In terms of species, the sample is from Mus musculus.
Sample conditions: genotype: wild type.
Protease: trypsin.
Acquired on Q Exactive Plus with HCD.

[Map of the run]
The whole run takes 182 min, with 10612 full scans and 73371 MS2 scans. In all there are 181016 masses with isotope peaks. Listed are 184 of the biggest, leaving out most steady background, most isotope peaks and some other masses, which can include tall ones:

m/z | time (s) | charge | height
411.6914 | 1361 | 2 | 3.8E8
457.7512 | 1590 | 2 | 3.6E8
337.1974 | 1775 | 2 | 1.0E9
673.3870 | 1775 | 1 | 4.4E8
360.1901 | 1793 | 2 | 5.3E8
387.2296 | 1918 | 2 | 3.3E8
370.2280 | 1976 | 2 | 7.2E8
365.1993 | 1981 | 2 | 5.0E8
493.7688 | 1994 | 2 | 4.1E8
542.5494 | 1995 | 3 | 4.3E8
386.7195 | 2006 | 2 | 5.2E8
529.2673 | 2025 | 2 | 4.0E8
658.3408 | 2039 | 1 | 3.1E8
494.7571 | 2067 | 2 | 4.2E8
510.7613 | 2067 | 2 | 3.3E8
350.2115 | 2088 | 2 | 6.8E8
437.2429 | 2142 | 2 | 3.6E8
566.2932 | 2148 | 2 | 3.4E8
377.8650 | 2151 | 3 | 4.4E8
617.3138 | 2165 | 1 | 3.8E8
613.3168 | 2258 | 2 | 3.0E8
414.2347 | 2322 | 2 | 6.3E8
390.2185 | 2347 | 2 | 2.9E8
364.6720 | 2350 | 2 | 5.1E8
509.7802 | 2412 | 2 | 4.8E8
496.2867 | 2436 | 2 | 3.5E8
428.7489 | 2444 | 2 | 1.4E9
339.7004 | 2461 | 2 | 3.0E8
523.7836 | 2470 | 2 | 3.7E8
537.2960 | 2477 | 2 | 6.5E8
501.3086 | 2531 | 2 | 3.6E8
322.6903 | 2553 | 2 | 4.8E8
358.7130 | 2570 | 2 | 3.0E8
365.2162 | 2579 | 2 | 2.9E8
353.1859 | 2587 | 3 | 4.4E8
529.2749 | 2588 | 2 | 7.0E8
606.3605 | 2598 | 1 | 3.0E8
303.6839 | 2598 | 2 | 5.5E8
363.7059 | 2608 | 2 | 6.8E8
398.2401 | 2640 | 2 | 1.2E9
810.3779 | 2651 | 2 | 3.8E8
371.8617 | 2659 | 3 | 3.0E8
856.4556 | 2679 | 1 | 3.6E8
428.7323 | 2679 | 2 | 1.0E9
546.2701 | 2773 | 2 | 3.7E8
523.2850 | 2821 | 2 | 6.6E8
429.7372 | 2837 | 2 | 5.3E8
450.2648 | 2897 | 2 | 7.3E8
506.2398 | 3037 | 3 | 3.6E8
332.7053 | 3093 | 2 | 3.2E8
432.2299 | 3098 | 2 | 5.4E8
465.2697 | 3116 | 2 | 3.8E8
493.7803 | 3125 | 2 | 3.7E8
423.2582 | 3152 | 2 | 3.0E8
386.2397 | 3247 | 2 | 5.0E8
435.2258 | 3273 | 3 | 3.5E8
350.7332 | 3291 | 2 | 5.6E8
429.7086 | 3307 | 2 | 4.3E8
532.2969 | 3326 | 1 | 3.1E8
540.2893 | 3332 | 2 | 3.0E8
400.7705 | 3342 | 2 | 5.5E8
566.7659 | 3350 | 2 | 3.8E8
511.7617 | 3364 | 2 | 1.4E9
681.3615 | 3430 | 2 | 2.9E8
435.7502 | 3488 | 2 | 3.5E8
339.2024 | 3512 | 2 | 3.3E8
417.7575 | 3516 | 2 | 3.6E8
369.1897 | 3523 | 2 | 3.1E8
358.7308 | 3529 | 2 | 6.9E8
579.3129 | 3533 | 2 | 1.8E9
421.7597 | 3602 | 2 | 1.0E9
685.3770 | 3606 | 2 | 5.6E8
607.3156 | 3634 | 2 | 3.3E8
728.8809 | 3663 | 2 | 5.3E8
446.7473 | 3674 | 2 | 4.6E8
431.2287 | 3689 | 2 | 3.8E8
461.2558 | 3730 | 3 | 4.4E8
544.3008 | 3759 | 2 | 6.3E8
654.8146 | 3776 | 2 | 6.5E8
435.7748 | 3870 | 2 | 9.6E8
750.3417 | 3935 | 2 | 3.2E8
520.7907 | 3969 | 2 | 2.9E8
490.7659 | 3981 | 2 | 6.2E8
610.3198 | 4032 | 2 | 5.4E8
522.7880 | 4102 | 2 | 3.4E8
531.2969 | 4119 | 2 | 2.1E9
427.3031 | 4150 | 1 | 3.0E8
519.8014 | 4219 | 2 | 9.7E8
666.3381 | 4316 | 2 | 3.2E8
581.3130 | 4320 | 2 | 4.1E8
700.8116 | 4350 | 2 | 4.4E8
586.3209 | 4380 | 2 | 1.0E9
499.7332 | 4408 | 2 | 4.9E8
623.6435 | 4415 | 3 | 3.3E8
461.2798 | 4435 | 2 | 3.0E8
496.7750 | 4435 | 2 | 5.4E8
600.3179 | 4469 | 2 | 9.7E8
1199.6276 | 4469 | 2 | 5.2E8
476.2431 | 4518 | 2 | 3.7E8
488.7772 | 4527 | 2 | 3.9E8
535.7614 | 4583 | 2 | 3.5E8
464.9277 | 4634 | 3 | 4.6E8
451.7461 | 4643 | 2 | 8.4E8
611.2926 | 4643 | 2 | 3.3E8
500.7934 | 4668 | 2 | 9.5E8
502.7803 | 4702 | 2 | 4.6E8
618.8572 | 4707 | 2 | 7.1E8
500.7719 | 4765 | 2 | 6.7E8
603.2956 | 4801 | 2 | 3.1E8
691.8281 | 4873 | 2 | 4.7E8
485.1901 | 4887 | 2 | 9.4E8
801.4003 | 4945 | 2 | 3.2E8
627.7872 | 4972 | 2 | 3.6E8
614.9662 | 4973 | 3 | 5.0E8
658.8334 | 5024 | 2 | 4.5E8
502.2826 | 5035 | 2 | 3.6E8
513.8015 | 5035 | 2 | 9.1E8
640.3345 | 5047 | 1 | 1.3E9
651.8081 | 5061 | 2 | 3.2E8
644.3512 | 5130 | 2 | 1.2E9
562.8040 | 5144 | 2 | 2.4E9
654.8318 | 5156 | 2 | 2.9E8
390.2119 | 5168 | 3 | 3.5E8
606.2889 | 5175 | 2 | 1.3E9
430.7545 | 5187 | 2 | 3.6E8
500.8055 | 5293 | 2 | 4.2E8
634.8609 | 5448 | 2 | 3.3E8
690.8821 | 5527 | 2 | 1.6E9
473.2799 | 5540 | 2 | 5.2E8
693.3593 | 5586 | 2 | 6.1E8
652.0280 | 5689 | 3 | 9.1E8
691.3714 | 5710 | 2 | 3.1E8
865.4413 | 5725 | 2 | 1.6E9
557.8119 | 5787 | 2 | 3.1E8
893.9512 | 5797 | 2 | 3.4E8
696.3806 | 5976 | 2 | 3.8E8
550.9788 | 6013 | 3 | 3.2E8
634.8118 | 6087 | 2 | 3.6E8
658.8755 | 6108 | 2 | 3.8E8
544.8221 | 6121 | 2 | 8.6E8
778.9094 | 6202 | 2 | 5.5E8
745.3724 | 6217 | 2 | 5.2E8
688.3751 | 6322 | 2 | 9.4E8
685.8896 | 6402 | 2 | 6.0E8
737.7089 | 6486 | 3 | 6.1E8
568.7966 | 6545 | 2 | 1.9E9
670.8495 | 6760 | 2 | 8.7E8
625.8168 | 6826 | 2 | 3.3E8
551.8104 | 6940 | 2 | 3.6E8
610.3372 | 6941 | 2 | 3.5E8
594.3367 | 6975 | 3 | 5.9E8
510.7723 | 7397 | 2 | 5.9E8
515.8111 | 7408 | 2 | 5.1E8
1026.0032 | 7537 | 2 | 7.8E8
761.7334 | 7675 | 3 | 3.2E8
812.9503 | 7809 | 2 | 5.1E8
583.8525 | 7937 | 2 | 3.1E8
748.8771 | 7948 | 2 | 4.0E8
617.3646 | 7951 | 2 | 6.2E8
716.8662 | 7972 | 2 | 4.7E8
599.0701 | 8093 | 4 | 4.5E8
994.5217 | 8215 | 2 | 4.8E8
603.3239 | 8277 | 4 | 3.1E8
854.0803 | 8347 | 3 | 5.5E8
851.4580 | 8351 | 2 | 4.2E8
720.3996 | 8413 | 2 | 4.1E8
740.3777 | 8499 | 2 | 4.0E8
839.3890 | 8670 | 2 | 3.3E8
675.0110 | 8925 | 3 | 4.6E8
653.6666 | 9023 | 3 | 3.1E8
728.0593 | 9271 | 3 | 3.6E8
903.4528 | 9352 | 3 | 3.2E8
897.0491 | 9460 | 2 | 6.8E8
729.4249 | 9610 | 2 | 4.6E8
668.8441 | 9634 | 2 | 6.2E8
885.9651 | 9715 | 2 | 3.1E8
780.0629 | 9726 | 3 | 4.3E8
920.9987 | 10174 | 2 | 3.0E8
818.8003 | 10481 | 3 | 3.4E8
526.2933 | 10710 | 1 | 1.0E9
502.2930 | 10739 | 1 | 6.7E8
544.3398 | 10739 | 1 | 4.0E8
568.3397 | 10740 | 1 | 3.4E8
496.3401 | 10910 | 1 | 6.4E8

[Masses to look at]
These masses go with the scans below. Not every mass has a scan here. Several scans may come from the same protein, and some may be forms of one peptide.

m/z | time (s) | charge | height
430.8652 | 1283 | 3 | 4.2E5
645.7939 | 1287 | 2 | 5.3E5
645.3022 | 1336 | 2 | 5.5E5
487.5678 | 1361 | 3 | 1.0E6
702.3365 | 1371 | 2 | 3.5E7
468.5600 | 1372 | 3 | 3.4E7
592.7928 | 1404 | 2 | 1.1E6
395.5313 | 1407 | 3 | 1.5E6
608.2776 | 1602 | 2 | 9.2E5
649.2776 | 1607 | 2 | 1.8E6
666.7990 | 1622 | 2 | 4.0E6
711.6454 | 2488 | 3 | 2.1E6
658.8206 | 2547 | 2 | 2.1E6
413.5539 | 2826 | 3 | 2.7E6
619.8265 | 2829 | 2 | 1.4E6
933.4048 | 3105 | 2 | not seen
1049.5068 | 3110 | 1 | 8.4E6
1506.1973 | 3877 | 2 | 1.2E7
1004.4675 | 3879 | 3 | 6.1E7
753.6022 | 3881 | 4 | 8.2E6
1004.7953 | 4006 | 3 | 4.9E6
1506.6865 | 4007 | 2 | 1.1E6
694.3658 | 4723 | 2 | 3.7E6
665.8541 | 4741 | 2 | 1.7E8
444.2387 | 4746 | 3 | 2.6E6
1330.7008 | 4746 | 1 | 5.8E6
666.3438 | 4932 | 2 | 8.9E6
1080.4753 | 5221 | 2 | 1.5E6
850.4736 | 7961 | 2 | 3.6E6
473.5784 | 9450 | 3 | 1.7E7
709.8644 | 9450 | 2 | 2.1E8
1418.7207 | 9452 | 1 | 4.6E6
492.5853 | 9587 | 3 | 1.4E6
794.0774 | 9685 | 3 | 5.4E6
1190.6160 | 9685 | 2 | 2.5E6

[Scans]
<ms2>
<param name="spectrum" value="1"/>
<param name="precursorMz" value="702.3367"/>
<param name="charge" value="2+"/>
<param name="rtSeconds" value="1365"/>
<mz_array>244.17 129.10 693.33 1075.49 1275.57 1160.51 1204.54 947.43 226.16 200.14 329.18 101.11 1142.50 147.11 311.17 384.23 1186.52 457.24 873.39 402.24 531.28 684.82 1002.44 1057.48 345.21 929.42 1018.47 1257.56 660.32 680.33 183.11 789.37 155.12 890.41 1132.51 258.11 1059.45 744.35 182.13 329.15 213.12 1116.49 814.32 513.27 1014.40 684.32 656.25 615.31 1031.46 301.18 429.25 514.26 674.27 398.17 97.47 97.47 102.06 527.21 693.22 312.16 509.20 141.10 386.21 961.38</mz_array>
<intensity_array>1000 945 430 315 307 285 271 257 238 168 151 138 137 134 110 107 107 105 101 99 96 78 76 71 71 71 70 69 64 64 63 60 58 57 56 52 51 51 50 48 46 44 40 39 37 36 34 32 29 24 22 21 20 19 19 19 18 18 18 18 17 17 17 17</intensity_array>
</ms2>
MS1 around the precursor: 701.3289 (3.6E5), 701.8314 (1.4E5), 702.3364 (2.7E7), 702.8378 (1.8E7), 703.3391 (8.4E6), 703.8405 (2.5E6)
Assigned peaks: y1 147.11 | y2 244.17 | y3 345.21 | y4 402.24 | y5 531.28 | y6 660.32 | y7 789.37 | y8 890.41 | y9 947.43 | y10 1018.47 | y11 1075.49 | y12 1204.54 | y13 1275.57 | b2 200.14 | b3 329.18 | b4 386.21 | b5 457.24 | b6 514.26 | b7 615.31 | b8 744.35 | b9 873.39 | b10 1002.44 | b11 1059.45 | b12 1160.51 | b13 1257.56 | y1-H2O 129.10 | y2-H2O 226.16 | y4-H2O 384.23 | y5-H2O 513.27 | y9-H2O 929.42 | y11-H2O 1057.48 | y12-H2O 1186.52 | b2-H2O 182.13 | b2-NH3 183.11 | b3-H2O 311.17 | b3-NH3 312.16 | b12-H2O 1142.50 | a1 101.11 | a3 301.18 | a5 429.25 | a12 1132.51 | p-H2O 2+ 693.33 | AEG internal 258.11 | AEGA internal 329.15 | imm E 102.06
Plausible peptides:
1. KAEGAGTEEEGTPK, 99%

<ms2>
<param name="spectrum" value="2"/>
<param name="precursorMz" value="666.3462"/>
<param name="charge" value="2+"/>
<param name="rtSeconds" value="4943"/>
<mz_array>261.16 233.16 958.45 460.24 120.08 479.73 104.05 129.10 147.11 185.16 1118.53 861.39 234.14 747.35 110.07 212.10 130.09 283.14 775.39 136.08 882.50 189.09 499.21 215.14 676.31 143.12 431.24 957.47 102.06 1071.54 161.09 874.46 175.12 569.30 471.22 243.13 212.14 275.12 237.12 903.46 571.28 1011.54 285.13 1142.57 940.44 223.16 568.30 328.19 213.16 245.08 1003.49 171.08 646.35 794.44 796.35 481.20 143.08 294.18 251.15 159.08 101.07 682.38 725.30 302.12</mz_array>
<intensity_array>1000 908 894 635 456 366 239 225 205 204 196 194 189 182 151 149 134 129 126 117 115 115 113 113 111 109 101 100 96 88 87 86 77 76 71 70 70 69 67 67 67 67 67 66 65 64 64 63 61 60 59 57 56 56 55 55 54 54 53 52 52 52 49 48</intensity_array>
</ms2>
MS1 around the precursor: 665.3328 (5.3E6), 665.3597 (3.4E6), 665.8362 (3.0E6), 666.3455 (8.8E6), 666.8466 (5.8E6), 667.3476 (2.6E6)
Assigned peaks: y1 147.11 | y2 234.14 | y4 460.24 | y6 676.31 | y7 747.35 | y8 861.39 | y9 958.45 | y9 2+ 479.73 | y10 1071.54 | b2 261.16 | y1-H2O 129.10 | y1-NH3 130.09 | y9-H2O 940.44 | y9-NH3 2+ 471.22 | a2 233.16 | AS internal 159.08 | PN internal 212.10 | PNA internal 283.14 | PNASQ[+0.9840] internal 499.21 | imm E 102.06 | imm F 120.08
Plausible peptides:
1. FLIPNASQ[+0.9840]PESK, 95%

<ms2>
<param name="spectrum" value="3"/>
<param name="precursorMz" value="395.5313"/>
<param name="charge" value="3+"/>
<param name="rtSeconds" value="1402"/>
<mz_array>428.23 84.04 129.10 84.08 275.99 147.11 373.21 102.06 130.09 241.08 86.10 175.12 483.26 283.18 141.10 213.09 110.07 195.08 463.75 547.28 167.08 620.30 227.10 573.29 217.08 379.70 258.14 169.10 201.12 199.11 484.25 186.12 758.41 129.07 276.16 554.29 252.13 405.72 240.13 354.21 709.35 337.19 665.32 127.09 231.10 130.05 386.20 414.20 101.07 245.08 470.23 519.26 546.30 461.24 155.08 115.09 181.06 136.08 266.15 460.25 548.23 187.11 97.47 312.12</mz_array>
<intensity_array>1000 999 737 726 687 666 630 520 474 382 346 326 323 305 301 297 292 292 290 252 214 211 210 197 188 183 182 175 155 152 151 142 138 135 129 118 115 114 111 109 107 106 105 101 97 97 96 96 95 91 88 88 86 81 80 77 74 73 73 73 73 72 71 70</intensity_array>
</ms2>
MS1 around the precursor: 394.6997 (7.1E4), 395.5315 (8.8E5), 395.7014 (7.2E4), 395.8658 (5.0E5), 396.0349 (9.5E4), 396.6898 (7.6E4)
Assigned peaks: y1 147.11 | y2 276.16 | y3 373.21 | y3 2+ 187.11 | y5 573.29 | y6 758.41 | y6 2+ 379.70 | y7 2+ 428.23 | y8 2+ 463.75 | y1-H2O 129.10 | y1-NH3 130.09 | y2-H2O 258.14 | y9-H2O 2+ 519.26 | b2-H2O 241.08 | b3-H2O 312.12 | b6-H2O 665.32 | a1 102.06 | a2 231.10 | APK[+57.0215] internal 354.21 | K[+57.0215]AE internal 386.20 | EAPK[+57.0215] internal 483.26 | PK[+57.0215]AEPE internal 709.35 | imm E-H2O 84.04 | imm K-NH3 84.08
Plausible peptides:
1. EEAPK[+57.0215]AEPEK, 90%

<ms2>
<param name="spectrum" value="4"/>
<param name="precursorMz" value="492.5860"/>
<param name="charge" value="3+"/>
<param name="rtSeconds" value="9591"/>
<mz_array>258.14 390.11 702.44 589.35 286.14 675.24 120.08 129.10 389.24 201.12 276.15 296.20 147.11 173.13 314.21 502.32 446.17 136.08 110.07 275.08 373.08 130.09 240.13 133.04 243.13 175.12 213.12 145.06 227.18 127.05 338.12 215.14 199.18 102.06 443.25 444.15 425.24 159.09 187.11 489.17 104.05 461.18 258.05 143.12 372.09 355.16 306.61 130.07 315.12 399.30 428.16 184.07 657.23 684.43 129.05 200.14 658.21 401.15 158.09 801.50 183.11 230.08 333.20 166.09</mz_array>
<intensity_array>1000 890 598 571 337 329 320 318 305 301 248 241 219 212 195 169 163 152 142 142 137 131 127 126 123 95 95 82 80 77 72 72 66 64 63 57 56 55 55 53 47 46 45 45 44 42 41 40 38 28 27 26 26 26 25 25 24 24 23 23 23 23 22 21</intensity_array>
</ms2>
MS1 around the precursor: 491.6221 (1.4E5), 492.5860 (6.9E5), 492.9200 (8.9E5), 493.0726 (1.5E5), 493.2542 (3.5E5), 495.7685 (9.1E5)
Assigned peaks: y1 147.11 | y2 276.15 | y3 389.24 | y4 502.32 | y5 589.35 | y6 702.44 | y7 801.50 | b2 286.14 | b3 446.17 | b5 675.24 | y1-H2O 129.10 | y1-NH3 130.09 | y6-H2O 684.43 | b3-H2O 428.16 | b5-H2O 657.23 | b5-NH3 658.21 | a1 145.06 | a2 258.14 | LS-CO internal 173.13 | LS-H2O internal 183.11 | LL-CO internal 199.18 | LS internal 201.12 | LE-CO internal 215.14 | LL internal 227.18 | ND internal 230.08 | LE internal 243.13 | C[+57.0215]N internal 275.08 | LSL-H2O internal 296.20 | LSL internal 314.21 | C[+57.0215]ND internal 390.11 | SLLE internal 443.25 | C[+57.0215]NDV internal 489.17 | imm E 102.06 | imm C(cam) 133.04
Plausible peptides:
1. [+57.0215]-DIC[+57.0215]NDVLSLLEK, 65%
2. D[+57.0215]IC[+57.0215]NDVLSLLEK, 5%
Too few site-determining ions to place the modification firmly.

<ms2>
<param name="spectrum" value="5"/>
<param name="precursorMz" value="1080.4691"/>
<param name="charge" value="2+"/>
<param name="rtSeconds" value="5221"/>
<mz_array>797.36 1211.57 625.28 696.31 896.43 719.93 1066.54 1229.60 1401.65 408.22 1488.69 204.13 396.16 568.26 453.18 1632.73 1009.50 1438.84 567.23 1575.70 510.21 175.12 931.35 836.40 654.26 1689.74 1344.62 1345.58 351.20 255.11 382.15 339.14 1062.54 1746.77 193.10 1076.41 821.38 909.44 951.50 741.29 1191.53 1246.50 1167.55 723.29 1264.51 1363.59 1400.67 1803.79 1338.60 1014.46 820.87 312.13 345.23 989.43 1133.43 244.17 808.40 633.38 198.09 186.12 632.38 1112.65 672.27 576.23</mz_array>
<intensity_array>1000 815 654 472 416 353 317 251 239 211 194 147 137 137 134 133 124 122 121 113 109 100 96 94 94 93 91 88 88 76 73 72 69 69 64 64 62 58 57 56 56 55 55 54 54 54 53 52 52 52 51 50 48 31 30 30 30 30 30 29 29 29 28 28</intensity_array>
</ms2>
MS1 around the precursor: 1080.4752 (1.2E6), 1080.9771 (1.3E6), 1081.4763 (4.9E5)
Assigned peaks: y2 204.13 | y3 351.20 | y4 408.22 | y5 568.26 | y6 625.28 | y7 696.31 | y8 797.36 | y9 896.43 | y10 1009.50 | y11 1066.54 | y12 1229.60 | y13 1344.62 | y14 1401.65 | y15 1488.69 | y16 1575.70 | y17 1632.73 | y18 1689.74 | y19 1746.77 | y20 1803.79 | b11 672.27 | b14 931.35 | b17 1264.51 | b18 1363.59 | y2-H2O 186.12 | b6-H2O 339.14 | b7-H2O 396.16 | b8-H2O 453.18 | b9-H2O 510.21 | b10-H2O 567.23 | b11-H2O 654.26 | b12-H2O 741.29 | b15-H2O 1076.41 | b16-H2O 1133.43 | b17-H2O 1246.50 | b18-H2O 1345.58
Plausible peptides:
1. AGGGGGGGGGSSGDYGLVTAGC[+57.0215]GFGK, 90%

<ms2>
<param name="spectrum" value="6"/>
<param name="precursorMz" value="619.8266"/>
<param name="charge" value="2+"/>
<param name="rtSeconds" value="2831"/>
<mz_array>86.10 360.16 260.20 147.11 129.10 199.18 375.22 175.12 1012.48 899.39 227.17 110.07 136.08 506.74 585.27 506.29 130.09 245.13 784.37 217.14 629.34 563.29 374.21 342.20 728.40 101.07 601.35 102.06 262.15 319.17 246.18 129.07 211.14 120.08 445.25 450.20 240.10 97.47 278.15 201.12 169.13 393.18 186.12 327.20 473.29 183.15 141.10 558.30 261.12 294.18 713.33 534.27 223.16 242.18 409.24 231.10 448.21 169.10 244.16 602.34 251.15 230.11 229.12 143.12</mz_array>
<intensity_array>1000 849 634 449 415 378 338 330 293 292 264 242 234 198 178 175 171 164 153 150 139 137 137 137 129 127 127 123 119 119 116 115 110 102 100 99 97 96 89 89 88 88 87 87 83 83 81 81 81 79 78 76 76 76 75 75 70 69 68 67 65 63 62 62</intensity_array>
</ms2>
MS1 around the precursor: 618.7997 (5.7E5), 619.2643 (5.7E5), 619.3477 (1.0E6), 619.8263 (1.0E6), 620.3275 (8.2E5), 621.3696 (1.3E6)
Assigned peaks: y1 175.12 | y3 319.17 | y4 448.21 | y5 585.27 | y6 713.33 | y7 784.37 | y8 899.39 | y8 2+ 450.20 | y9 1012.48 | y9 2+ 506.74 | y10 2+ 563.29 | b2 227.17 | a2 199.18 | LLD internal 342.20 | imm L/I 86.10 | imm Q 101.07 | imm E 102.06 | imm H 110.07
Plausible peptides:
1. ILLDAQHESGR, 99%

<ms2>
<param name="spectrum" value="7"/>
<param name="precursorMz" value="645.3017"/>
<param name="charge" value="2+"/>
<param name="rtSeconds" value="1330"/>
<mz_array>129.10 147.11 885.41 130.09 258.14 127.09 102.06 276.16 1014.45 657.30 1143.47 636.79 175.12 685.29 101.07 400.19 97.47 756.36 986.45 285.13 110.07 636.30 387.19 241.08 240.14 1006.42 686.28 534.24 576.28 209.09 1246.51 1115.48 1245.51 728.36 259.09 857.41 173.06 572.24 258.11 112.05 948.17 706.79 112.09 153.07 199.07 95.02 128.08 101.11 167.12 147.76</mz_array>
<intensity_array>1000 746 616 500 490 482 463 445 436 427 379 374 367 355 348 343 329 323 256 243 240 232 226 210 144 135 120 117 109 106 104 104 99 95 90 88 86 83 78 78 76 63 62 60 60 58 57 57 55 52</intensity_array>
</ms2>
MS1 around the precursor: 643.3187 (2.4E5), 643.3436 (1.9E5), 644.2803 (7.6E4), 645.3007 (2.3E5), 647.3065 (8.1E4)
Assigned peaks: y1 147.11 | y2 276.16 | y4 534.24 | b3 400.19 | b5 657.30 | b6 756.36 | b7 885.41 | b8 1014.45 | b9 1143.47 | b9 2+ 572.24 | y1-H2O 129.10 | y1-NH3 130.09 | y2-H2O 258.14 | y3-H2O 387.19 | y9-H2O 1115.48 | a6 728.36 | a7 857.41 | a8 986.45 | p-H2O 2+ 636.30 | p-NH3 2+ 636.79 | EE-H2O internal 241.08 | QE internal 258.11 | EE internal 259.09 | imm Q 101.07 | imm K 101.11 | imm E 102.06 | imm R-NH3 112.09
Plausible peptides:
1. RQDQEVEEEK, 99%

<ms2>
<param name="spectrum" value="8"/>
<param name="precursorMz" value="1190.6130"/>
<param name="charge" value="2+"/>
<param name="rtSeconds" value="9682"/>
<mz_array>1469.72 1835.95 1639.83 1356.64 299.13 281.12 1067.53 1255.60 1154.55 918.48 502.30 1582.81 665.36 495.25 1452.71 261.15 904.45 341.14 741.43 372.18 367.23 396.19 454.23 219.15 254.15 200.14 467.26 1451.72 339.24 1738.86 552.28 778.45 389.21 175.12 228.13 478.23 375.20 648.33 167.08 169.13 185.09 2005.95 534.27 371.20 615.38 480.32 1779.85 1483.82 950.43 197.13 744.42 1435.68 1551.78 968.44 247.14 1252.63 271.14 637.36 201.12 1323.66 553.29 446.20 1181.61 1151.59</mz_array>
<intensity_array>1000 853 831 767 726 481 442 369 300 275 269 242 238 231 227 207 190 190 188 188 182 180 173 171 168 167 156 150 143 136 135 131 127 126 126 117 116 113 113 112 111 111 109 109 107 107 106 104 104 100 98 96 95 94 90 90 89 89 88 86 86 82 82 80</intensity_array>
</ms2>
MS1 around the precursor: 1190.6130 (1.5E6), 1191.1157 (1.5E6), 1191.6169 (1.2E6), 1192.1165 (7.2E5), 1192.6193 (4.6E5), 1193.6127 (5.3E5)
Assigned peaks: y2 261.15 | y3 389.21 | y4 502.30 | y5 615.38 | y6 744.42 | y7 904.45 | y9 1154.55 | y10 1255.60 | y11 1356.64 | y12 1469.72 | y13 1582.81 | y14 1639.83 | y16 1835.95 | y16 2+ 918.48 | b2 247.14 | y3-H2O 371.20 | y3-NH3 372.18 | y12-H2O 1451.72 | a2 219.15 | p-H2O 2+ 1181.61 | PS-H2O internal 167.08 | VP-CO internal 169.13 | PS internal 185.09 | VP internal 197.13 | PVG internal 254.15 | PSN-H2O internal 281.12 | PSN internal 299.13 | PVGI internal 367.23 | PSNP internal 396.19 | PVGIL internal 480.32 | PSNPV internal 495.25 | PSNPVG internal 552.28 | y12-H2O M+1 1452.71
Plausible peptides:
1. FVPSNPVGILTTSYC[+57.0215]ELLQNK, 99%

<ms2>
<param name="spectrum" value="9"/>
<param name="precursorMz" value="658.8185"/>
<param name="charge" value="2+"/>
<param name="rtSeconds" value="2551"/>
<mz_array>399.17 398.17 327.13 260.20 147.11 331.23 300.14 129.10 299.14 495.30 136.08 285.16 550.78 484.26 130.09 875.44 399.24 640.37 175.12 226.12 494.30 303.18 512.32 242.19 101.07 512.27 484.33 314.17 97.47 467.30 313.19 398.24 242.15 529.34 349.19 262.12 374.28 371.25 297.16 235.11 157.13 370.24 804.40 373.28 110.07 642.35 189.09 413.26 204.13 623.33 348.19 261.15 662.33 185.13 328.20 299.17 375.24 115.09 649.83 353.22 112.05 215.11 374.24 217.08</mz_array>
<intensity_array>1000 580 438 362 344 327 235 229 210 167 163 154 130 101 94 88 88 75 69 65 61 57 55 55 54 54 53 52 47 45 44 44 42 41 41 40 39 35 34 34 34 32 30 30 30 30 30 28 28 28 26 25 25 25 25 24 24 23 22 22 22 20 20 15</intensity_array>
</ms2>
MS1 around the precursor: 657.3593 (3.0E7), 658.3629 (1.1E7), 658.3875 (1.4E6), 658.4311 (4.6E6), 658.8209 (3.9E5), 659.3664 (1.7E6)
Assigned peaks: y1 147.11 | y6 662.33 | y8 804.40 | y9 875.44 | y11 2+ 550.78 | b2 217.08 | y1-H2O 129.10 | y1-NH3 130.09 | a2 189.09 | imm Q 101.07
Plausible peptides:
1. SEPQAAADATEVK, 55%

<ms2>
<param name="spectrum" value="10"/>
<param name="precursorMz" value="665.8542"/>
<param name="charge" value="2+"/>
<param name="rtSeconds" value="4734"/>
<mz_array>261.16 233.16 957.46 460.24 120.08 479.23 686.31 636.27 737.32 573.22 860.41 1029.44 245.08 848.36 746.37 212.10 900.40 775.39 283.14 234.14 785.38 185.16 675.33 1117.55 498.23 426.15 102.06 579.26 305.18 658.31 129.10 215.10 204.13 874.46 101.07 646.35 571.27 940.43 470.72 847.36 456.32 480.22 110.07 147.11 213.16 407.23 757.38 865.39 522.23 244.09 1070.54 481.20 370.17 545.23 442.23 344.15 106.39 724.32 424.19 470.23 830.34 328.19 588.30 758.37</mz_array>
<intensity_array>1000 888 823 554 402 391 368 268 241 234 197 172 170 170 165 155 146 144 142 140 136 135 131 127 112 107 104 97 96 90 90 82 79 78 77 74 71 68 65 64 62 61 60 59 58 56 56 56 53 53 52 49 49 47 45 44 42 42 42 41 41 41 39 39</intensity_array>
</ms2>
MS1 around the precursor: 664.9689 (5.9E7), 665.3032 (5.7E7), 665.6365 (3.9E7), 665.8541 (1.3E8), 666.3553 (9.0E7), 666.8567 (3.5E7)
Compared with scan 2, this peptide measures about 0.98 Da lighter. Recurring here: that scan's b2, y1, y2 and y4. Moved by the same mass, divided by the ion's charge: scan 2's y6 to 675.33, y7 to 746.37, y8 to 860.41, y9 to 957.46, y9 2+ to 479.23.
Assigned peaks: y1 147.11 | y2 234.14 | y4 460.24 | y5 588.30 | y6 675.33 | y7 746.37 | y8 860.41 | y9 957.46 | y9 2+ 479.23 | y10 1070.54 | b2 261.16 | y1-H2O 129.10 | y4-H2O 442.23 | y5-NH3 571.27 | y6-NH3 658.31 | y9-NH3 940.43 | y9-H2O 2+ 470.23 | y9-NH3 2+ 470.72 | a2 233.16 | PN internal 212.10 | PNA internal 283.14 | PNAS internal 370.17 | PNASQ internal 498.23 | imm Q 101.07 | imm E 102.06 | imm F 120.08
Plausible peptides:
1. FLIPNASQPESK, 99%
Another precursor seems to contribute: HGC[+57.0215]AFLVDEVQTGGGC[+57.0215]TGK/3 at m/z 664.97, with y2 204.13 | y3 305.18 | b4 426.15 | y5 522.23 | b5 573.22 | y6 579.26 | y7 636.27 | b6 686.31 | y8 737.32 | b7 785.38 | b8 900.40 | b9 1029.44

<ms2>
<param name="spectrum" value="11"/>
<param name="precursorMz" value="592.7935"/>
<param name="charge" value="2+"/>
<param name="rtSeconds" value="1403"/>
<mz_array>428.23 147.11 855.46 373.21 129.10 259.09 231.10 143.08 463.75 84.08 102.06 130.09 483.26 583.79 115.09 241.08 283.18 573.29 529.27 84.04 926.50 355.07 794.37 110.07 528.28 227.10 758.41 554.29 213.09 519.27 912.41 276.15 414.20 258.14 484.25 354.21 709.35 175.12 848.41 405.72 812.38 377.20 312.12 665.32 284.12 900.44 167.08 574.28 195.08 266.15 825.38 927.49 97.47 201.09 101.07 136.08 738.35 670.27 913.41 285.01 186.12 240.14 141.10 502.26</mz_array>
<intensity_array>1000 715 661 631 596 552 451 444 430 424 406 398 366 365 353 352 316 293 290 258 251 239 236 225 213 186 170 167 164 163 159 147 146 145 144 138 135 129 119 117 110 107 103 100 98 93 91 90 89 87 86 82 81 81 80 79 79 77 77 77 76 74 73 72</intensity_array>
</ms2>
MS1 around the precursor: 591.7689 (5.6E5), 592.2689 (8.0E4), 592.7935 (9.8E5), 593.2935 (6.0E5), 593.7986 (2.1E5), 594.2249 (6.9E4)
The same neutral mass as scan 3, at another charge and at about the same time. The peaks in common include scan 3's y1, y2, y3, y5, y6, y7 2+ and y8 2+.
Assigned peaks: y1 147.11 | y2 276.15 | y3 373.21 | y4 502.26 | y5 573.29 | y6 758.41 | y7 855.46 | y7 2+ 428.23 | y8 926.50 | y8 2+ 463.75 | b2 259.09 | b7 812.38 | y1-H2O 129.10 | y1-NH3 130.09 | y2-H2O 258.14 | y9-H2O 2+ 519.27 | b2-H2O 241.08 | b3-H2O 312.12 | b6-H2O 665.32 | b7-H2O 794.37 | a1 102.06 | a2 231.10 | p-H2O 2+ 583.79 | EA internal 201.09 | EP internal 227.10 | PK[+57.0215] internal 283.18 | APK[+57.0215] internal 354.21 | EAPK[+57.0215] internal 483.26 | PK[+57.0215]AEPE internal 709.35 | imm E-H2O 84.04 | imm K-NH3 84.08
Plausible peptides:
1. EEAPK[+57.0215]AEPEK, 90%

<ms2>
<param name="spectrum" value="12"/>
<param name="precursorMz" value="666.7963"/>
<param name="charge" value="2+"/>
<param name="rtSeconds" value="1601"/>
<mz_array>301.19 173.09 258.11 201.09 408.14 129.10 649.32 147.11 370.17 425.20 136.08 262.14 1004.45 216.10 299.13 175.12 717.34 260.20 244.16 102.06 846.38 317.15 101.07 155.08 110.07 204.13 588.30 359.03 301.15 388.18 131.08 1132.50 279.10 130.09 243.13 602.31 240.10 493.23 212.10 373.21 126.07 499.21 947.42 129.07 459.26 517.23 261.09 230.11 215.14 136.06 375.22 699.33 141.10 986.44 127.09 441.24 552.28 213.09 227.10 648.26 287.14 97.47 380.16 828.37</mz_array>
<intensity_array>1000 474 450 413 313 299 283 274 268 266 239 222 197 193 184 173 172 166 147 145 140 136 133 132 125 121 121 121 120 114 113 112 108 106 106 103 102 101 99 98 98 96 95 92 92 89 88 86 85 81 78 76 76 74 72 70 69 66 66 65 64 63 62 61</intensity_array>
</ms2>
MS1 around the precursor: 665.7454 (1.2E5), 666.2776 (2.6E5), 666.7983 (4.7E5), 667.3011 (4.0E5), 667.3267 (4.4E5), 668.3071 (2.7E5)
Assigned peaks: nothing assigned
Plausible peptides: no confident match

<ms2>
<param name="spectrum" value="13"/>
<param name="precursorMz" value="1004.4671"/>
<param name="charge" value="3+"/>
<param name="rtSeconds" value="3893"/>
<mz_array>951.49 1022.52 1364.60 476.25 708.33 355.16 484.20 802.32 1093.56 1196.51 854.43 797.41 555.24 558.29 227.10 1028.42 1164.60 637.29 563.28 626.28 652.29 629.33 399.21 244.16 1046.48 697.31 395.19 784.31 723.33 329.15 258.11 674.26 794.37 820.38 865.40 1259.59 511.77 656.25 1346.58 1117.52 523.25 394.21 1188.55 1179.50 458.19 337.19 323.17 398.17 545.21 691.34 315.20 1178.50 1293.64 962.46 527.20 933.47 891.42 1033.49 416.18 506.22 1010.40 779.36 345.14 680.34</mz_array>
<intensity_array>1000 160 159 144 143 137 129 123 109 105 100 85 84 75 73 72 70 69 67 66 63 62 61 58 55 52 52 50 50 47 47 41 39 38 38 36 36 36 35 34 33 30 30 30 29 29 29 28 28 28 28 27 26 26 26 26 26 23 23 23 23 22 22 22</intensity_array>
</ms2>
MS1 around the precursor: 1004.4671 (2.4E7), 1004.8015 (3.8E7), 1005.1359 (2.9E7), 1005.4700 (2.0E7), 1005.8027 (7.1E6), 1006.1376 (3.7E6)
Assigned peaks: y2 244.16 | y3 315.20 | y6 558.29 | y7 629.33 | y9 797.41 | y9 2+ 399.21 | y10 854.43 | y11 951.49 | y11 2+ 476.25 | y12 1022.52 | y12 2+ 511.77 | y13 1093.56 | y14 1164.60 | y15 1293.64 | b4 345.14 | b5 416.18 | b6 545.21 | b7 674.26 | b8 802.32 | b10 1028.42 | b12 1196.51 | b14 1364.60 | y11-H2O 933.47 | b5-H2O 398.17 | b7-H2O 656.25 | b8-H2O 784.31 | b10-H2O 1010.40 | b12-H2O 1178.50 | b14-H2O 1346.58 | PE internal 227.10 | EQ internal 258.11 | APGP internal 323.17 | QEA internal 329.15 | PAPA internal 337.19 | EQP internal 355.16 | PGPAA internal 394.21 | PEPA internal 395.19 | AEEQ internal 458.19 | EEQP internal 484.20 | PAPEQ internal 523.25 | PEQEA internal 555.24 | PEPAPA internal 563.28 | PEQEAA internal 626.28 | PAPEQE internal 652.29 | b12-H2O M+1 1179.50
Plausible peptides:
1. SEGAAEEQPEPAPAPEQEAAAPGPAAGGEAPK, 99%

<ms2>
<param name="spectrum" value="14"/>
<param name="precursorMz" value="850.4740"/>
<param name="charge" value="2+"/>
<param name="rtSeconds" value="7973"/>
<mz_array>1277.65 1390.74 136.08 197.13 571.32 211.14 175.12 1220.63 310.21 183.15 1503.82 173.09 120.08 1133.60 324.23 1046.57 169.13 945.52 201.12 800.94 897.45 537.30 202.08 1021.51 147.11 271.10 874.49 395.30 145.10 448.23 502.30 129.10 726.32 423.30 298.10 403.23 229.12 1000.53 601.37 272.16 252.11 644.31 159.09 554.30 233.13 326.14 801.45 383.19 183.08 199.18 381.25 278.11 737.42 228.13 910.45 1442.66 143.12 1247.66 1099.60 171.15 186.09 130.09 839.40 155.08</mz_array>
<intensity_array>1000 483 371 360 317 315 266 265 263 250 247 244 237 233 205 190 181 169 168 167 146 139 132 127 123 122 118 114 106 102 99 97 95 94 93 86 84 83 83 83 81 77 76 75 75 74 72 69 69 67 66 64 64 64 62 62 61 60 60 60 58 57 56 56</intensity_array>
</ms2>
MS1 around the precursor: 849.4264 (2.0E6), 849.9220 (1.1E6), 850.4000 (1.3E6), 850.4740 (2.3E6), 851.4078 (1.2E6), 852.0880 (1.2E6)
Assigned peaks: y1 175.12 | y3 403.23 | y4 502.30 | y5 601.37 | y8 945.52 | y9 1046.57 | y10 1133.60 | y11 1220.63 | y12 1277.65 | y13 1390.74 | y14 1503.82 | y15 2+ 800.94 | b2 197.13 | b3 310.21 | b4 423.30 | b8-H2O 737.42 | a2 169.13 | a4 395.30 | TA-CO internal 145.10 | TA-H2O internal 155.08 | TA internal 173.09 | PL-CO internal 183.15 | LD-CO internal 201.12 | PL internal 211.14 | LD internal 229.12 | PLL internal 324.23 | PLLG internal 381.25
Plausible peptides:
1. VPLLGSSTAC[+57.0215]IVVLDR, 99%

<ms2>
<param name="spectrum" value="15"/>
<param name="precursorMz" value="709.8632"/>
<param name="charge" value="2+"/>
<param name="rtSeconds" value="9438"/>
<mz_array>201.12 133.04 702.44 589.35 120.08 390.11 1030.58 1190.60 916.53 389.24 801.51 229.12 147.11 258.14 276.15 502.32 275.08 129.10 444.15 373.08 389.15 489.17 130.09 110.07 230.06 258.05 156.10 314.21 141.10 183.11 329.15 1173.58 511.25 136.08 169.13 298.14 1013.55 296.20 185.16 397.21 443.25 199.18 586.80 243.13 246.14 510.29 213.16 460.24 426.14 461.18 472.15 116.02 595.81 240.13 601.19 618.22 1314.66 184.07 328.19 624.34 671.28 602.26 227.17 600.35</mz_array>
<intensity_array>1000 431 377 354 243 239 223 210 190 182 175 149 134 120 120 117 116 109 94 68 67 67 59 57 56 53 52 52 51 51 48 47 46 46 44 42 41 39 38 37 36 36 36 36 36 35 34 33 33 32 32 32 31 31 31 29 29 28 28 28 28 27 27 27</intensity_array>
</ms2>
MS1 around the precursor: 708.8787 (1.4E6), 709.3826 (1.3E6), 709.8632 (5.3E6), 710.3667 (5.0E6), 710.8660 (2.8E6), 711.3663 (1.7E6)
Assigned peaks: y1 147.11 | y2 276.15 | y3 389.24 | y4 502.32 | y5 589.35 | y6 702.44 | y7 801.51 | y8 916.53 | y9 1030.58 | y10 1190.60 | y10 2+ 595.81 | b2 229.12 | b3 389.15 | b5 618.22 | y1-H2O 129.10 | y1-NH3 130.09 | y2-H2O 258.14 | y9-NH3 1013.55 | y10-NH3 1173.58 | y10-H2O 2+ 586.80 | b5-NH3 601.19 | a2 201.12 | VL-CO internal 185.16 | LL-CO internal 199.18 | VL internal 213.16 | LL internal 227.17 | LE internal 243.13 | C[+57.0215]N internal 275.08 | LSL-H2O internal 296.20 | LSL internal 314.21 | DVL internal 328.19 | NDV internal 329.15 | C[+57.0215]ND internal 390.11 | C[+57.0215]NDV internal 489.17 | imm C(cam) 133.04
Plausible peptides:
1. DIC[+57.0215]NDVLSLLEK, 99%

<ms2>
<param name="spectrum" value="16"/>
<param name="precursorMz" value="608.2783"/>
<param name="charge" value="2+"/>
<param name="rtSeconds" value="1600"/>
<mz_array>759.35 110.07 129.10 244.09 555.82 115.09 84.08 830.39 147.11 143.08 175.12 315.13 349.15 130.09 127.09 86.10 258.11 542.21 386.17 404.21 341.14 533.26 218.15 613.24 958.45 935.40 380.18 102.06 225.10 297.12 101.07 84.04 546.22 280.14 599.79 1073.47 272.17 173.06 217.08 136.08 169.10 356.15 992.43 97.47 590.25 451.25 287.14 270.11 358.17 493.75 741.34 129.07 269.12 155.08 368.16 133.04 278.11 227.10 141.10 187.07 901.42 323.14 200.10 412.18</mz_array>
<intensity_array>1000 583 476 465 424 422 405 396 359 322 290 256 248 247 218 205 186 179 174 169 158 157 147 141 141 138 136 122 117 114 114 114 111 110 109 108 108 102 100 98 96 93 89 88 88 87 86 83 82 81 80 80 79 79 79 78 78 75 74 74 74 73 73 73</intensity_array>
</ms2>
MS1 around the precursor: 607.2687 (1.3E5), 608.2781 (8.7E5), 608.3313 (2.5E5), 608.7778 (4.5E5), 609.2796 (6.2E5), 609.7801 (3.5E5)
Assigned peaks: y1 147.11 | y2 218.15 | y4 404.21 | y5 533.26 | y7 759.35 | y7 2+ 380.18 | y8 830.39 | y9 901.42 | y10 958.45 | y11 1073.47 | b2 143.08 | b3 258.11 | b4 315.13 | b5 386.17 | y1-H2O 129.10 | y1-NH3 130.09 | y6-NH3 2+ 323.14 | y7-H2O 741.34 | b4-H2O 297.12 | b5-H2O 368.16 | a2 115.09 | a4 287.14 | a5 358.17 | GA-CO internal 101.07 | GA internal 129.07 | AP-CO internal 141.10 | AP internal 169.10 | DG internal 173.06 | AD internal 187.07 | GAA internal 200.10 | PE internal 227.10 | ADG internal 244.09 | PEE internal 356.15 | PEEGE internal 542.21 | imm E-H2O 84.04 | imm K-NH3 84.08 | imm E 102.06
Plausible peptides:
1. AADGAAPEEGEAK, 99%

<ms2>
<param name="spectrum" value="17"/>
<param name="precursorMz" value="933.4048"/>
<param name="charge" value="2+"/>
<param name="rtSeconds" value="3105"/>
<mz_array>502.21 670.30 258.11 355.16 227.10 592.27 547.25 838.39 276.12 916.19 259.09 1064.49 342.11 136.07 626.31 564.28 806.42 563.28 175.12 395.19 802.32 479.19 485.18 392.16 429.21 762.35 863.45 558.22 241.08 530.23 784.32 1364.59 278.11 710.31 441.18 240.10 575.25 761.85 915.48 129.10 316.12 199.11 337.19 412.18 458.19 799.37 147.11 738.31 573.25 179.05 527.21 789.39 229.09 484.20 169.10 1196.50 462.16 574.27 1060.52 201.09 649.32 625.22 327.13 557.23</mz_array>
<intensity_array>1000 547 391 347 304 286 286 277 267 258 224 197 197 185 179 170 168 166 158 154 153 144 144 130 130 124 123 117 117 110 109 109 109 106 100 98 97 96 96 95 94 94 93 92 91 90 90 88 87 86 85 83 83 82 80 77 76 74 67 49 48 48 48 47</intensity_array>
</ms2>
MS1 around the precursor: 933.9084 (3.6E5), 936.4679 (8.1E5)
Against scan 13, this peptide measures about 1145.58 Da lighter. The peaks in common include scan 13's b8, b12 and b14.
Assigned peaks: y2 276.12 | y4 502.21 | y5 573.25 | y6 670.30 | y8 838.39 | y10 1064.49 | b8 802.32 | b12 1196.50 | b14 1364.59 | y2-H2O 258.11 | y2-NH3 259.09 | y4-H2O 484.20 | y4-NH3 485.18 | b4-H2O 327.13 | b6-H2O 527.21 | b8-H2O 784.32 | PAPA internal 337.19 | EQP internal 355.16 | PEPA internal 395.19 | AEEQ internal 458.19 | PEPAPA internal 563.28
Plausible peptides:
1. SEGAAEEQPEPAPAPEQE, 90%

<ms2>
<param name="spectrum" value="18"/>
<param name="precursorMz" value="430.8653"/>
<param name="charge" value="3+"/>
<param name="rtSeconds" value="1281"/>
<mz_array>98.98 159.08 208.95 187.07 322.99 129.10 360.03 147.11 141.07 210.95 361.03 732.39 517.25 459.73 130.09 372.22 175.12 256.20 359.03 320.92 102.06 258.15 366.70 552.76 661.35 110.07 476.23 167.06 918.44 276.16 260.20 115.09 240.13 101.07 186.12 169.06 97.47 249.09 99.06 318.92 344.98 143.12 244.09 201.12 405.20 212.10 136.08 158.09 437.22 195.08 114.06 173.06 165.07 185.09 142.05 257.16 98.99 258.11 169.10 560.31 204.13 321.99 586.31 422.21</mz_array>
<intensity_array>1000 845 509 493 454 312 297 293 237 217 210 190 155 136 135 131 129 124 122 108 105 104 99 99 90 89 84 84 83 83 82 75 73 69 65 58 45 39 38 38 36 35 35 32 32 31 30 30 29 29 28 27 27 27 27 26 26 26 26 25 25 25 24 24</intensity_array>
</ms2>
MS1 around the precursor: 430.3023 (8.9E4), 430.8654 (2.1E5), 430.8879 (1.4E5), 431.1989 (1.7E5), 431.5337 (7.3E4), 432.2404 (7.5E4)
Assigned peaks: y1 147.11 | y2 276.16 | y3 405.20 | y4 476.23 | y5 661.35 | y6 732.39 | y6 2+ 366.70 | y8 918.44 | y8 2+ 459.73 | y9 2+ 517.25 | y10 2+ 552.76 | b2 187.07 | b3 258.11 | y1-H2O 129.10 | y1-NH3 130.09 | y2-H2O 258.15 | y7-H2O 2+ 422.21 | b2-H2O 169.06 | a2 159.08 | ADG internal 244.09 | imm E 102.06
Plausible peptides:
1. DAADGEAK[+57.0215]AEEK, 90%

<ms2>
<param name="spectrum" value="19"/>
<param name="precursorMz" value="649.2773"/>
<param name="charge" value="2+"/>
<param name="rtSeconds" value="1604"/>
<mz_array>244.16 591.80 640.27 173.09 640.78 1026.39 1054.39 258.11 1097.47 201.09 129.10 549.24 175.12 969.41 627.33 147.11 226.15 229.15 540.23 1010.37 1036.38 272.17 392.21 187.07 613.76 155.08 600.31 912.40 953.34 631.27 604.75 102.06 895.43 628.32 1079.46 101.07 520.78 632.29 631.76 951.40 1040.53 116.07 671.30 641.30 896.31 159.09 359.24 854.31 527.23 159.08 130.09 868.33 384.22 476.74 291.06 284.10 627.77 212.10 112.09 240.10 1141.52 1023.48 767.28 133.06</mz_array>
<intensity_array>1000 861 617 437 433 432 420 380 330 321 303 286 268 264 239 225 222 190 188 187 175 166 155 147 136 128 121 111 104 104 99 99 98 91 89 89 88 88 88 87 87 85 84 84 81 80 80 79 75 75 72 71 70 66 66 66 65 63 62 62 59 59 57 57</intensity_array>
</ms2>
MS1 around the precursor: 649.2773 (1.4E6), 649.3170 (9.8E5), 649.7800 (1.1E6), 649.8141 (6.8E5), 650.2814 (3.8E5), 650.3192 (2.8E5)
Against scan 1, the neutral mass is about 106.12 Da lighter. Recurring here: that scan's y1 and y2. Moved by the same mass: that scan's b9 to 767.28 (b8 here), b11 to 953.34 (b10 here), b12 to 1054.39 (b11 here).
Assigned peaks: y1 147.11 | y2 244.16 | y9 969.41 | y11 1097.47 | y11 2+ 549.24 | y12 2+ 613.76 | b2 201.09 | b3 258.11 | b8 767.28 | b10 953.34 | b11 1054.39 | y1-H2O 129.10 | y1-NH3 130.09 | y2-H2O 226.15 | y4-H2O 384.22 | y9-H2O 951.40 | y11-H2O 1079.46 | y11-H2O 2+ 540.23 | y12-H2O 2+ 604.75 | b3-H2O 240.10 | b11-H2O 1036.38 | a2 173.09 | a11 1026.39 | p-H2O 2+ 640.27 | GT internal 159.08 | EG internal 187.07 | imm E 102.06
Plausible peptides:
1. AEGAGTEEEGTPK + a sodium ion in place of a proton (+21.982 Da) (site open), 90%

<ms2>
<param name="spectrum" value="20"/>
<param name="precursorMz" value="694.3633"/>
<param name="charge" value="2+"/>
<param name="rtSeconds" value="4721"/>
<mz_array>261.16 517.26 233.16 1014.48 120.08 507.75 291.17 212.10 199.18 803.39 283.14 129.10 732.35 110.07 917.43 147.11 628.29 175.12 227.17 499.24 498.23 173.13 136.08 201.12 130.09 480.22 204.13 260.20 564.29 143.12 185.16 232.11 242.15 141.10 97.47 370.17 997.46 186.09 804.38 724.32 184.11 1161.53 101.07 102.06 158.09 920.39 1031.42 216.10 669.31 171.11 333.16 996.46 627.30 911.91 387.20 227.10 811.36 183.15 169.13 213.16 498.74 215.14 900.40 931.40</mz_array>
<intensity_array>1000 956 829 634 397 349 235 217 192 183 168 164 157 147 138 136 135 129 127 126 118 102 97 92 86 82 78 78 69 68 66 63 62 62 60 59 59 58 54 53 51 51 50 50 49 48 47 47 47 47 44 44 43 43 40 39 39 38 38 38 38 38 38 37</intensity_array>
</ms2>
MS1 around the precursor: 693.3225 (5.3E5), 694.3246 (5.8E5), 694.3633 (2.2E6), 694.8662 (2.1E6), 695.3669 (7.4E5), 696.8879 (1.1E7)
Assigned peaks: y1 147.11 | y4 517.26 | y6 732.35 | y7 803.39 | y8 917.43 | y9 1014.48 | y9 2+ 507.75 | y10 2+ 564.29 | b2 261.16 | y1-H2O 129.10 | y1-NH3 130.09 | y5-H2O 627.30 | y5-NH3 628.29 | y8-NH3 900.40 | y9-NH3 997.46 | y9-H2O 2+ 498.74 | a2 233.16 | NA-CO internal 158.09 | PN-CO internal 184.11 | NA internal 186.09 | LI-CO internal 199.18 | PN internal 212.10 | SQ internal 216.10 | LI internal 227.17 | PNA internal 283.14 | PNAS internal 370.17 | PNASQ internal 498.23 | imm Q 101.07 | imm F 120.08
Plausible peptides:
1. FLIPNASQPE[+57.0215]SK, 30%
2. FLIPNASQPESK[+57.0215], 5%
Too few site-determining ions to place the modification firmly.

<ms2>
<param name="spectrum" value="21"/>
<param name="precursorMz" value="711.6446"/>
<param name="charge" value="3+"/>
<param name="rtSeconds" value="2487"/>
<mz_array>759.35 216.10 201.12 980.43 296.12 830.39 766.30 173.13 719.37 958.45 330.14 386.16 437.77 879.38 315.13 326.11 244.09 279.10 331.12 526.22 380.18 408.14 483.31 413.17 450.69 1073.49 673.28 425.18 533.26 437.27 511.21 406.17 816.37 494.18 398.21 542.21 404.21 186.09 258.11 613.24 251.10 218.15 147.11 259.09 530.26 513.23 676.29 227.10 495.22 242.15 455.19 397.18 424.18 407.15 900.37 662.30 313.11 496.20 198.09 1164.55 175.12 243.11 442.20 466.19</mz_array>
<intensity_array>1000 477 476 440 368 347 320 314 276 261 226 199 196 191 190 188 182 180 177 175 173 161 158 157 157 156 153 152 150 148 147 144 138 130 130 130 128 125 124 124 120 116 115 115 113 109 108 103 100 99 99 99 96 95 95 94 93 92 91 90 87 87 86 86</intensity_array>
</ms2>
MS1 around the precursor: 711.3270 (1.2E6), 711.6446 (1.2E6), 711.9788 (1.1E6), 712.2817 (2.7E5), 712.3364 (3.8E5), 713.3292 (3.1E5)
Against scan 16, this peptide measures about 917.37 Da heavier. The peaks in common include that scan's y1, y2, y4, y5, y7, y7 2+, y8 and y10.
Assigned peaks: y1 147.11 | y2 218.15 | y4 404.21 | y5 533.26 | y6 662.30 | y7 759.35 | y7 2+ 380.18 | y8 830.39 | y10 958.45 | b2 186.09 | b3 315.13 | b4 386.16 | b7 673.28 | y2-NH3 201.12 | b5-H2O 455.19 | b6-H2O 526.22 | b10-H2O 900.37 | ADG internal 244.09 | GEA internal 258.11 | PEEGE internal 542.21 | PEEGEA internal 613.24
Plausible peptides:
1. [+57.0215]-AGEASAESTGAADGAAPEEGEAK, 70%

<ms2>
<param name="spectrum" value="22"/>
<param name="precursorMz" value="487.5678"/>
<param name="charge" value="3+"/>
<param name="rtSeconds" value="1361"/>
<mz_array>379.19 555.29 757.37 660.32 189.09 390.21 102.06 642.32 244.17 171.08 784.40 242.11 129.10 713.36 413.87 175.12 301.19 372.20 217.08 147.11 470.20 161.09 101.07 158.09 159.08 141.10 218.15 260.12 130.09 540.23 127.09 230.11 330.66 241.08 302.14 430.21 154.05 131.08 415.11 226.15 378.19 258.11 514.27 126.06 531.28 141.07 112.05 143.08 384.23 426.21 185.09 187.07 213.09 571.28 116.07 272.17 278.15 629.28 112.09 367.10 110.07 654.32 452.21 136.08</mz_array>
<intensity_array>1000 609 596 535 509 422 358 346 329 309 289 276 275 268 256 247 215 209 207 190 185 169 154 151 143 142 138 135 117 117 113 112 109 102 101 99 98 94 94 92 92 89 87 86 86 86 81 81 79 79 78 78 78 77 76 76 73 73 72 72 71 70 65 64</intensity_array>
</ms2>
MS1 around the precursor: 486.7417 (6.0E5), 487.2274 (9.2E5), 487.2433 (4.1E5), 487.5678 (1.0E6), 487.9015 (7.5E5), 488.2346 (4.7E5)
Assigned peaks: y1 147.11 | y2 244.17 | y5 531.28 | y6 660.32 | y6 2+ 330.66 | b5 514.27 | b6 571.28 | y1-H2O 129.10 | y1-NH3 130.09 | y2-H2O 226.15 | y4-H2O 384.23 | b3-NH3 2+ 185.09 | b7-H2O 654.32 | imm E 102.06
Plausible peptides:
1. K[+57.0215]AEGAGTEEEGTPK, 15%
2. [+57.0215]-KAEGAGTEEEGTPK, 10%
3. KAE[+57.0215]GAGTEEEGTPK, 5%
Too few site-determining ions to place the modification firmly.

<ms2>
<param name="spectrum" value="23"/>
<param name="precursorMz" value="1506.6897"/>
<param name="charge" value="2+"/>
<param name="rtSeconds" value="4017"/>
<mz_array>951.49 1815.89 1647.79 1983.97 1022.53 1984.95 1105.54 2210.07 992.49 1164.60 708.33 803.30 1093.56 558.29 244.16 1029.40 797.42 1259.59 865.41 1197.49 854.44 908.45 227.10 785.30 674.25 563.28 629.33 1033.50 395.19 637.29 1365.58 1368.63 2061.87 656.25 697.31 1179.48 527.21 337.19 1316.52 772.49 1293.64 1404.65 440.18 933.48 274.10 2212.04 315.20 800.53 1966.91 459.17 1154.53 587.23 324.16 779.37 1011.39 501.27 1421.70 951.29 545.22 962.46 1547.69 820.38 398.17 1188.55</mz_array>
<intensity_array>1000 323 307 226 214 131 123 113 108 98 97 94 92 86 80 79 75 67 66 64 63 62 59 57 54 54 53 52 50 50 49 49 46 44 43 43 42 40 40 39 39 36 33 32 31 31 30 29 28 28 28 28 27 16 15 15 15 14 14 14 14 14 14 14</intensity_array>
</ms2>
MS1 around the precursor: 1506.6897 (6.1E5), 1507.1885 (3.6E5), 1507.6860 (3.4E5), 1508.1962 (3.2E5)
Against scan 13, the neutral mass is about 0.99 Da heavier. The peaks in common include that scan's y7, y9, y10, y11, y12, y13, y14 and y15. Moved by the same mass: scan 13's b8 to 803.30, b10 to 1029.40, b12 to 1197.49, b14 to 1365.58.
Assigned peaks: y2 244.16 | y3 315.20 | y5 501.27 | y6 558.29 | y7 629.33 | y9 797.42 | y10 854.44 | y11 951.49 | y12 1022.53 | y13 1093.56 | y14 1164.60 | y15 1293.64 | y16 1421.70 | y18 1647.79 | y20 1815.89 | y20 2+ 908.45 | y22 1983.97 | y22 2+ 992.49 | y24 2210.07 | y24 2+ 1105.54 | b3 274.10 | b6 545.22 | b7 674.25 | b8 803.30 | b10 1029.40 | b12 1197.49 | b14 1365.58 | b21 2061.87 | y11-H2O 933.48 | b5-H2O 398.17 | b6-H2O 527.21 | b7-H2O 656.25 | b8-H2O 785.30 | b10-H2O 1011.39 | b12-H2O 1179.48 | Q[+0.9840]P internal 227.10 | PEP internal 324.16 | PAPA internal 337.19 | PEPA internal 395.19 | AEEQ[+0.9840] internal 459.17 | PEPAPA internal 563.28
Plausible peptides:
1. SEGAAEEQ[+0.9840]PEPAPAPEQEAAAPGPAAGGEAPK, 99%

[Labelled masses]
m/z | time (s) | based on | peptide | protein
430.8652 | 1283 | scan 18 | DAADGEAK[+57.0215]AEEK | Basp1
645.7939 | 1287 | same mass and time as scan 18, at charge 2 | DAADGEAK[+57.0215]AEEK | Basp1
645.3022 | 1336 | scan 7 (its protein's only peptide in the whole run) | RQDQEVEEEK | Tbcc (rests on one peptide)
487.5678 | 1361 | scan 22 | K[+57.0215]AEGAGTEEEGTPK (only a guess) | Basp1, if the peptide is right
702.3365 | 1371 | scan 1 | KAEGAGTEEEGTPK | Basp1
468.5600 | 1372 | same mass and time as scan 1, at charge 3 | KAEGAGTEEEGTPK | Basp1
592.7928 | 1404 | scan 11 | EEAPK[+57.0215]AEPEK | Basp1
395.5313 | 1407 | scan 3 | EEAPK[+57.0215]AEPEK | Basp1
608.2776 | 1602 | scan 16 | AADGAAPEEGEAK | Basp1
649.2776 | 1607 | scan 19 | AEGAGTEEEGTPK with a sodium ion in place of a proton (+21.982 Da); the site is not settled | Basp1
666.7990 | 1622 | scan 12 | unassigned | -
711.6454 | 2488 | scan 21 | [+57.0215]-AGEASAESTGAADGAAPEEGEAK (uncertain) | Basp1, if the peptide is right
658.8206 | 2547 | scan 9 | SEPQAAADATEVK (uncertain) | Basp1, if the peptide is right
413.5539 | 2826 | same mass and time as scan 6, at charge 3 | ILLDAQHESGR | Bnip3
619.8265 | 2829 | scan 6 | ILLDAQHESGR | Bnip3
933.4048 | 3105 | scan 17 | SEGAAEEQPEPAPAPEQE | Basp1
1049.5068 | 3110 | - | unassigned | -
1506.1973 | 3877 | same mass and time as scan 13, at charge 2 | SEGAAEEQPEPAPAPEQEAAAPGPAAGGEAPK | Basp1
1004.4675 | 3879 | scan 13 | SEGAAEEQPEPAPAPEQEAAAPGPAAGGEAPK | Basp1
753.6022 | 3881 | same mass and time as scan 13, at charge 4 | SEGAAEEQPEPAPAPEQEAAAPGPAAGGEAPK | Basp1
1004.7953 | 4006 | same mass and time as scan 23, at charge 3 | SEGAAEEQ[+0.9840]PEPAPAPEQEAAAPGPAAGGEAPK | Basp1
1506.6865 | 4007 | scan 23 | SEGAAEEQ[+0.9840]PEPAPAPEQEAAAPGPAAGGEAPK | Basp1
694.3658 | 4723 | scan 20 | FLIPNASQPE[+57.0215]SK (only a guess) | Ywhaz, if the peptide is right
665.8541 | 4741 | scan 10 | FLIPNASQPESK | Ywhaz
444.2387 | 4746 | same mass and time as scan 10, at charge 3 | FLIPNASQPESK | Ywhaz
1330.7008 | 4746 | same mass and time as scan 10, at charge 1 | FLIPNASQPESK | Ywhaz
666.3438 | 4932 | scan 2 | FLIPNASQ[+0.9840]PESK | Ywhaz
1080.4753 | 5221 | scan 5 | AGGGGGGGGGSSGDYGLVTAGC[+57.0215]GFGK | Pptc7
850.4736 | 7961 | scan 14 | VPLLGSSTAC[+57.0215]IVVLDR | Pptc7
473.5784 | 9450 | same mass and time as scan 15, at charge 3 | DIC[+57.0215]NDVLSLLEK | Ywhaz
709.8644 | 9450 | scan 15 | DIC[+57.0215]NDVLSLLEK | Ywhaz
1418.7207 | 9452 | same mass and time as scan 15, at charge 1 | DIC[+57.0215]NDVLSLLEK | Ywhaz
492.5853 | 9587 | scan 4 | [+57.0215]-DIC[+57.0215]NDVLSLLEK (uncertain) | Ywhaz, if the peptide is right
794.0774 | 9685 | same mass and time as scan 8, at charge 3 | FVPSNPVGILTTSYC[+57.0215]ELLQNK | Pptc7
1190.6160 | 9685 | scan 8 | FVPSNPVGILTTSYC[+57.0215]ELLQNK | Pptc7

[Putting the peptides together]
- Scans 1, 3, 11, 13, 16, 17, 18, 19 and 23: 7 peptides of Brain acid soluble protein 1 (Basp1, Q91XV3). These scans cover residues 25-38, 61-72, 82-123 and 134-146 of its 226 residues. Scans 9, 21 and 22 may belong here too.
- Scans 2, 10 and 15: 2 peptides of 14-3-3 protein zeta/delta (Ywhaz, P63101). These scans cover residues 92-115 of its 245 residues. Scans 4 and 20 may belong here too.
- Scans 5, 8 and 14: 3 peptides of Protein phosphatase PTC7 homolog (Pptc7, Q6NVE9). These scans cover residues 26-51 and 116-152 of its 310 residues.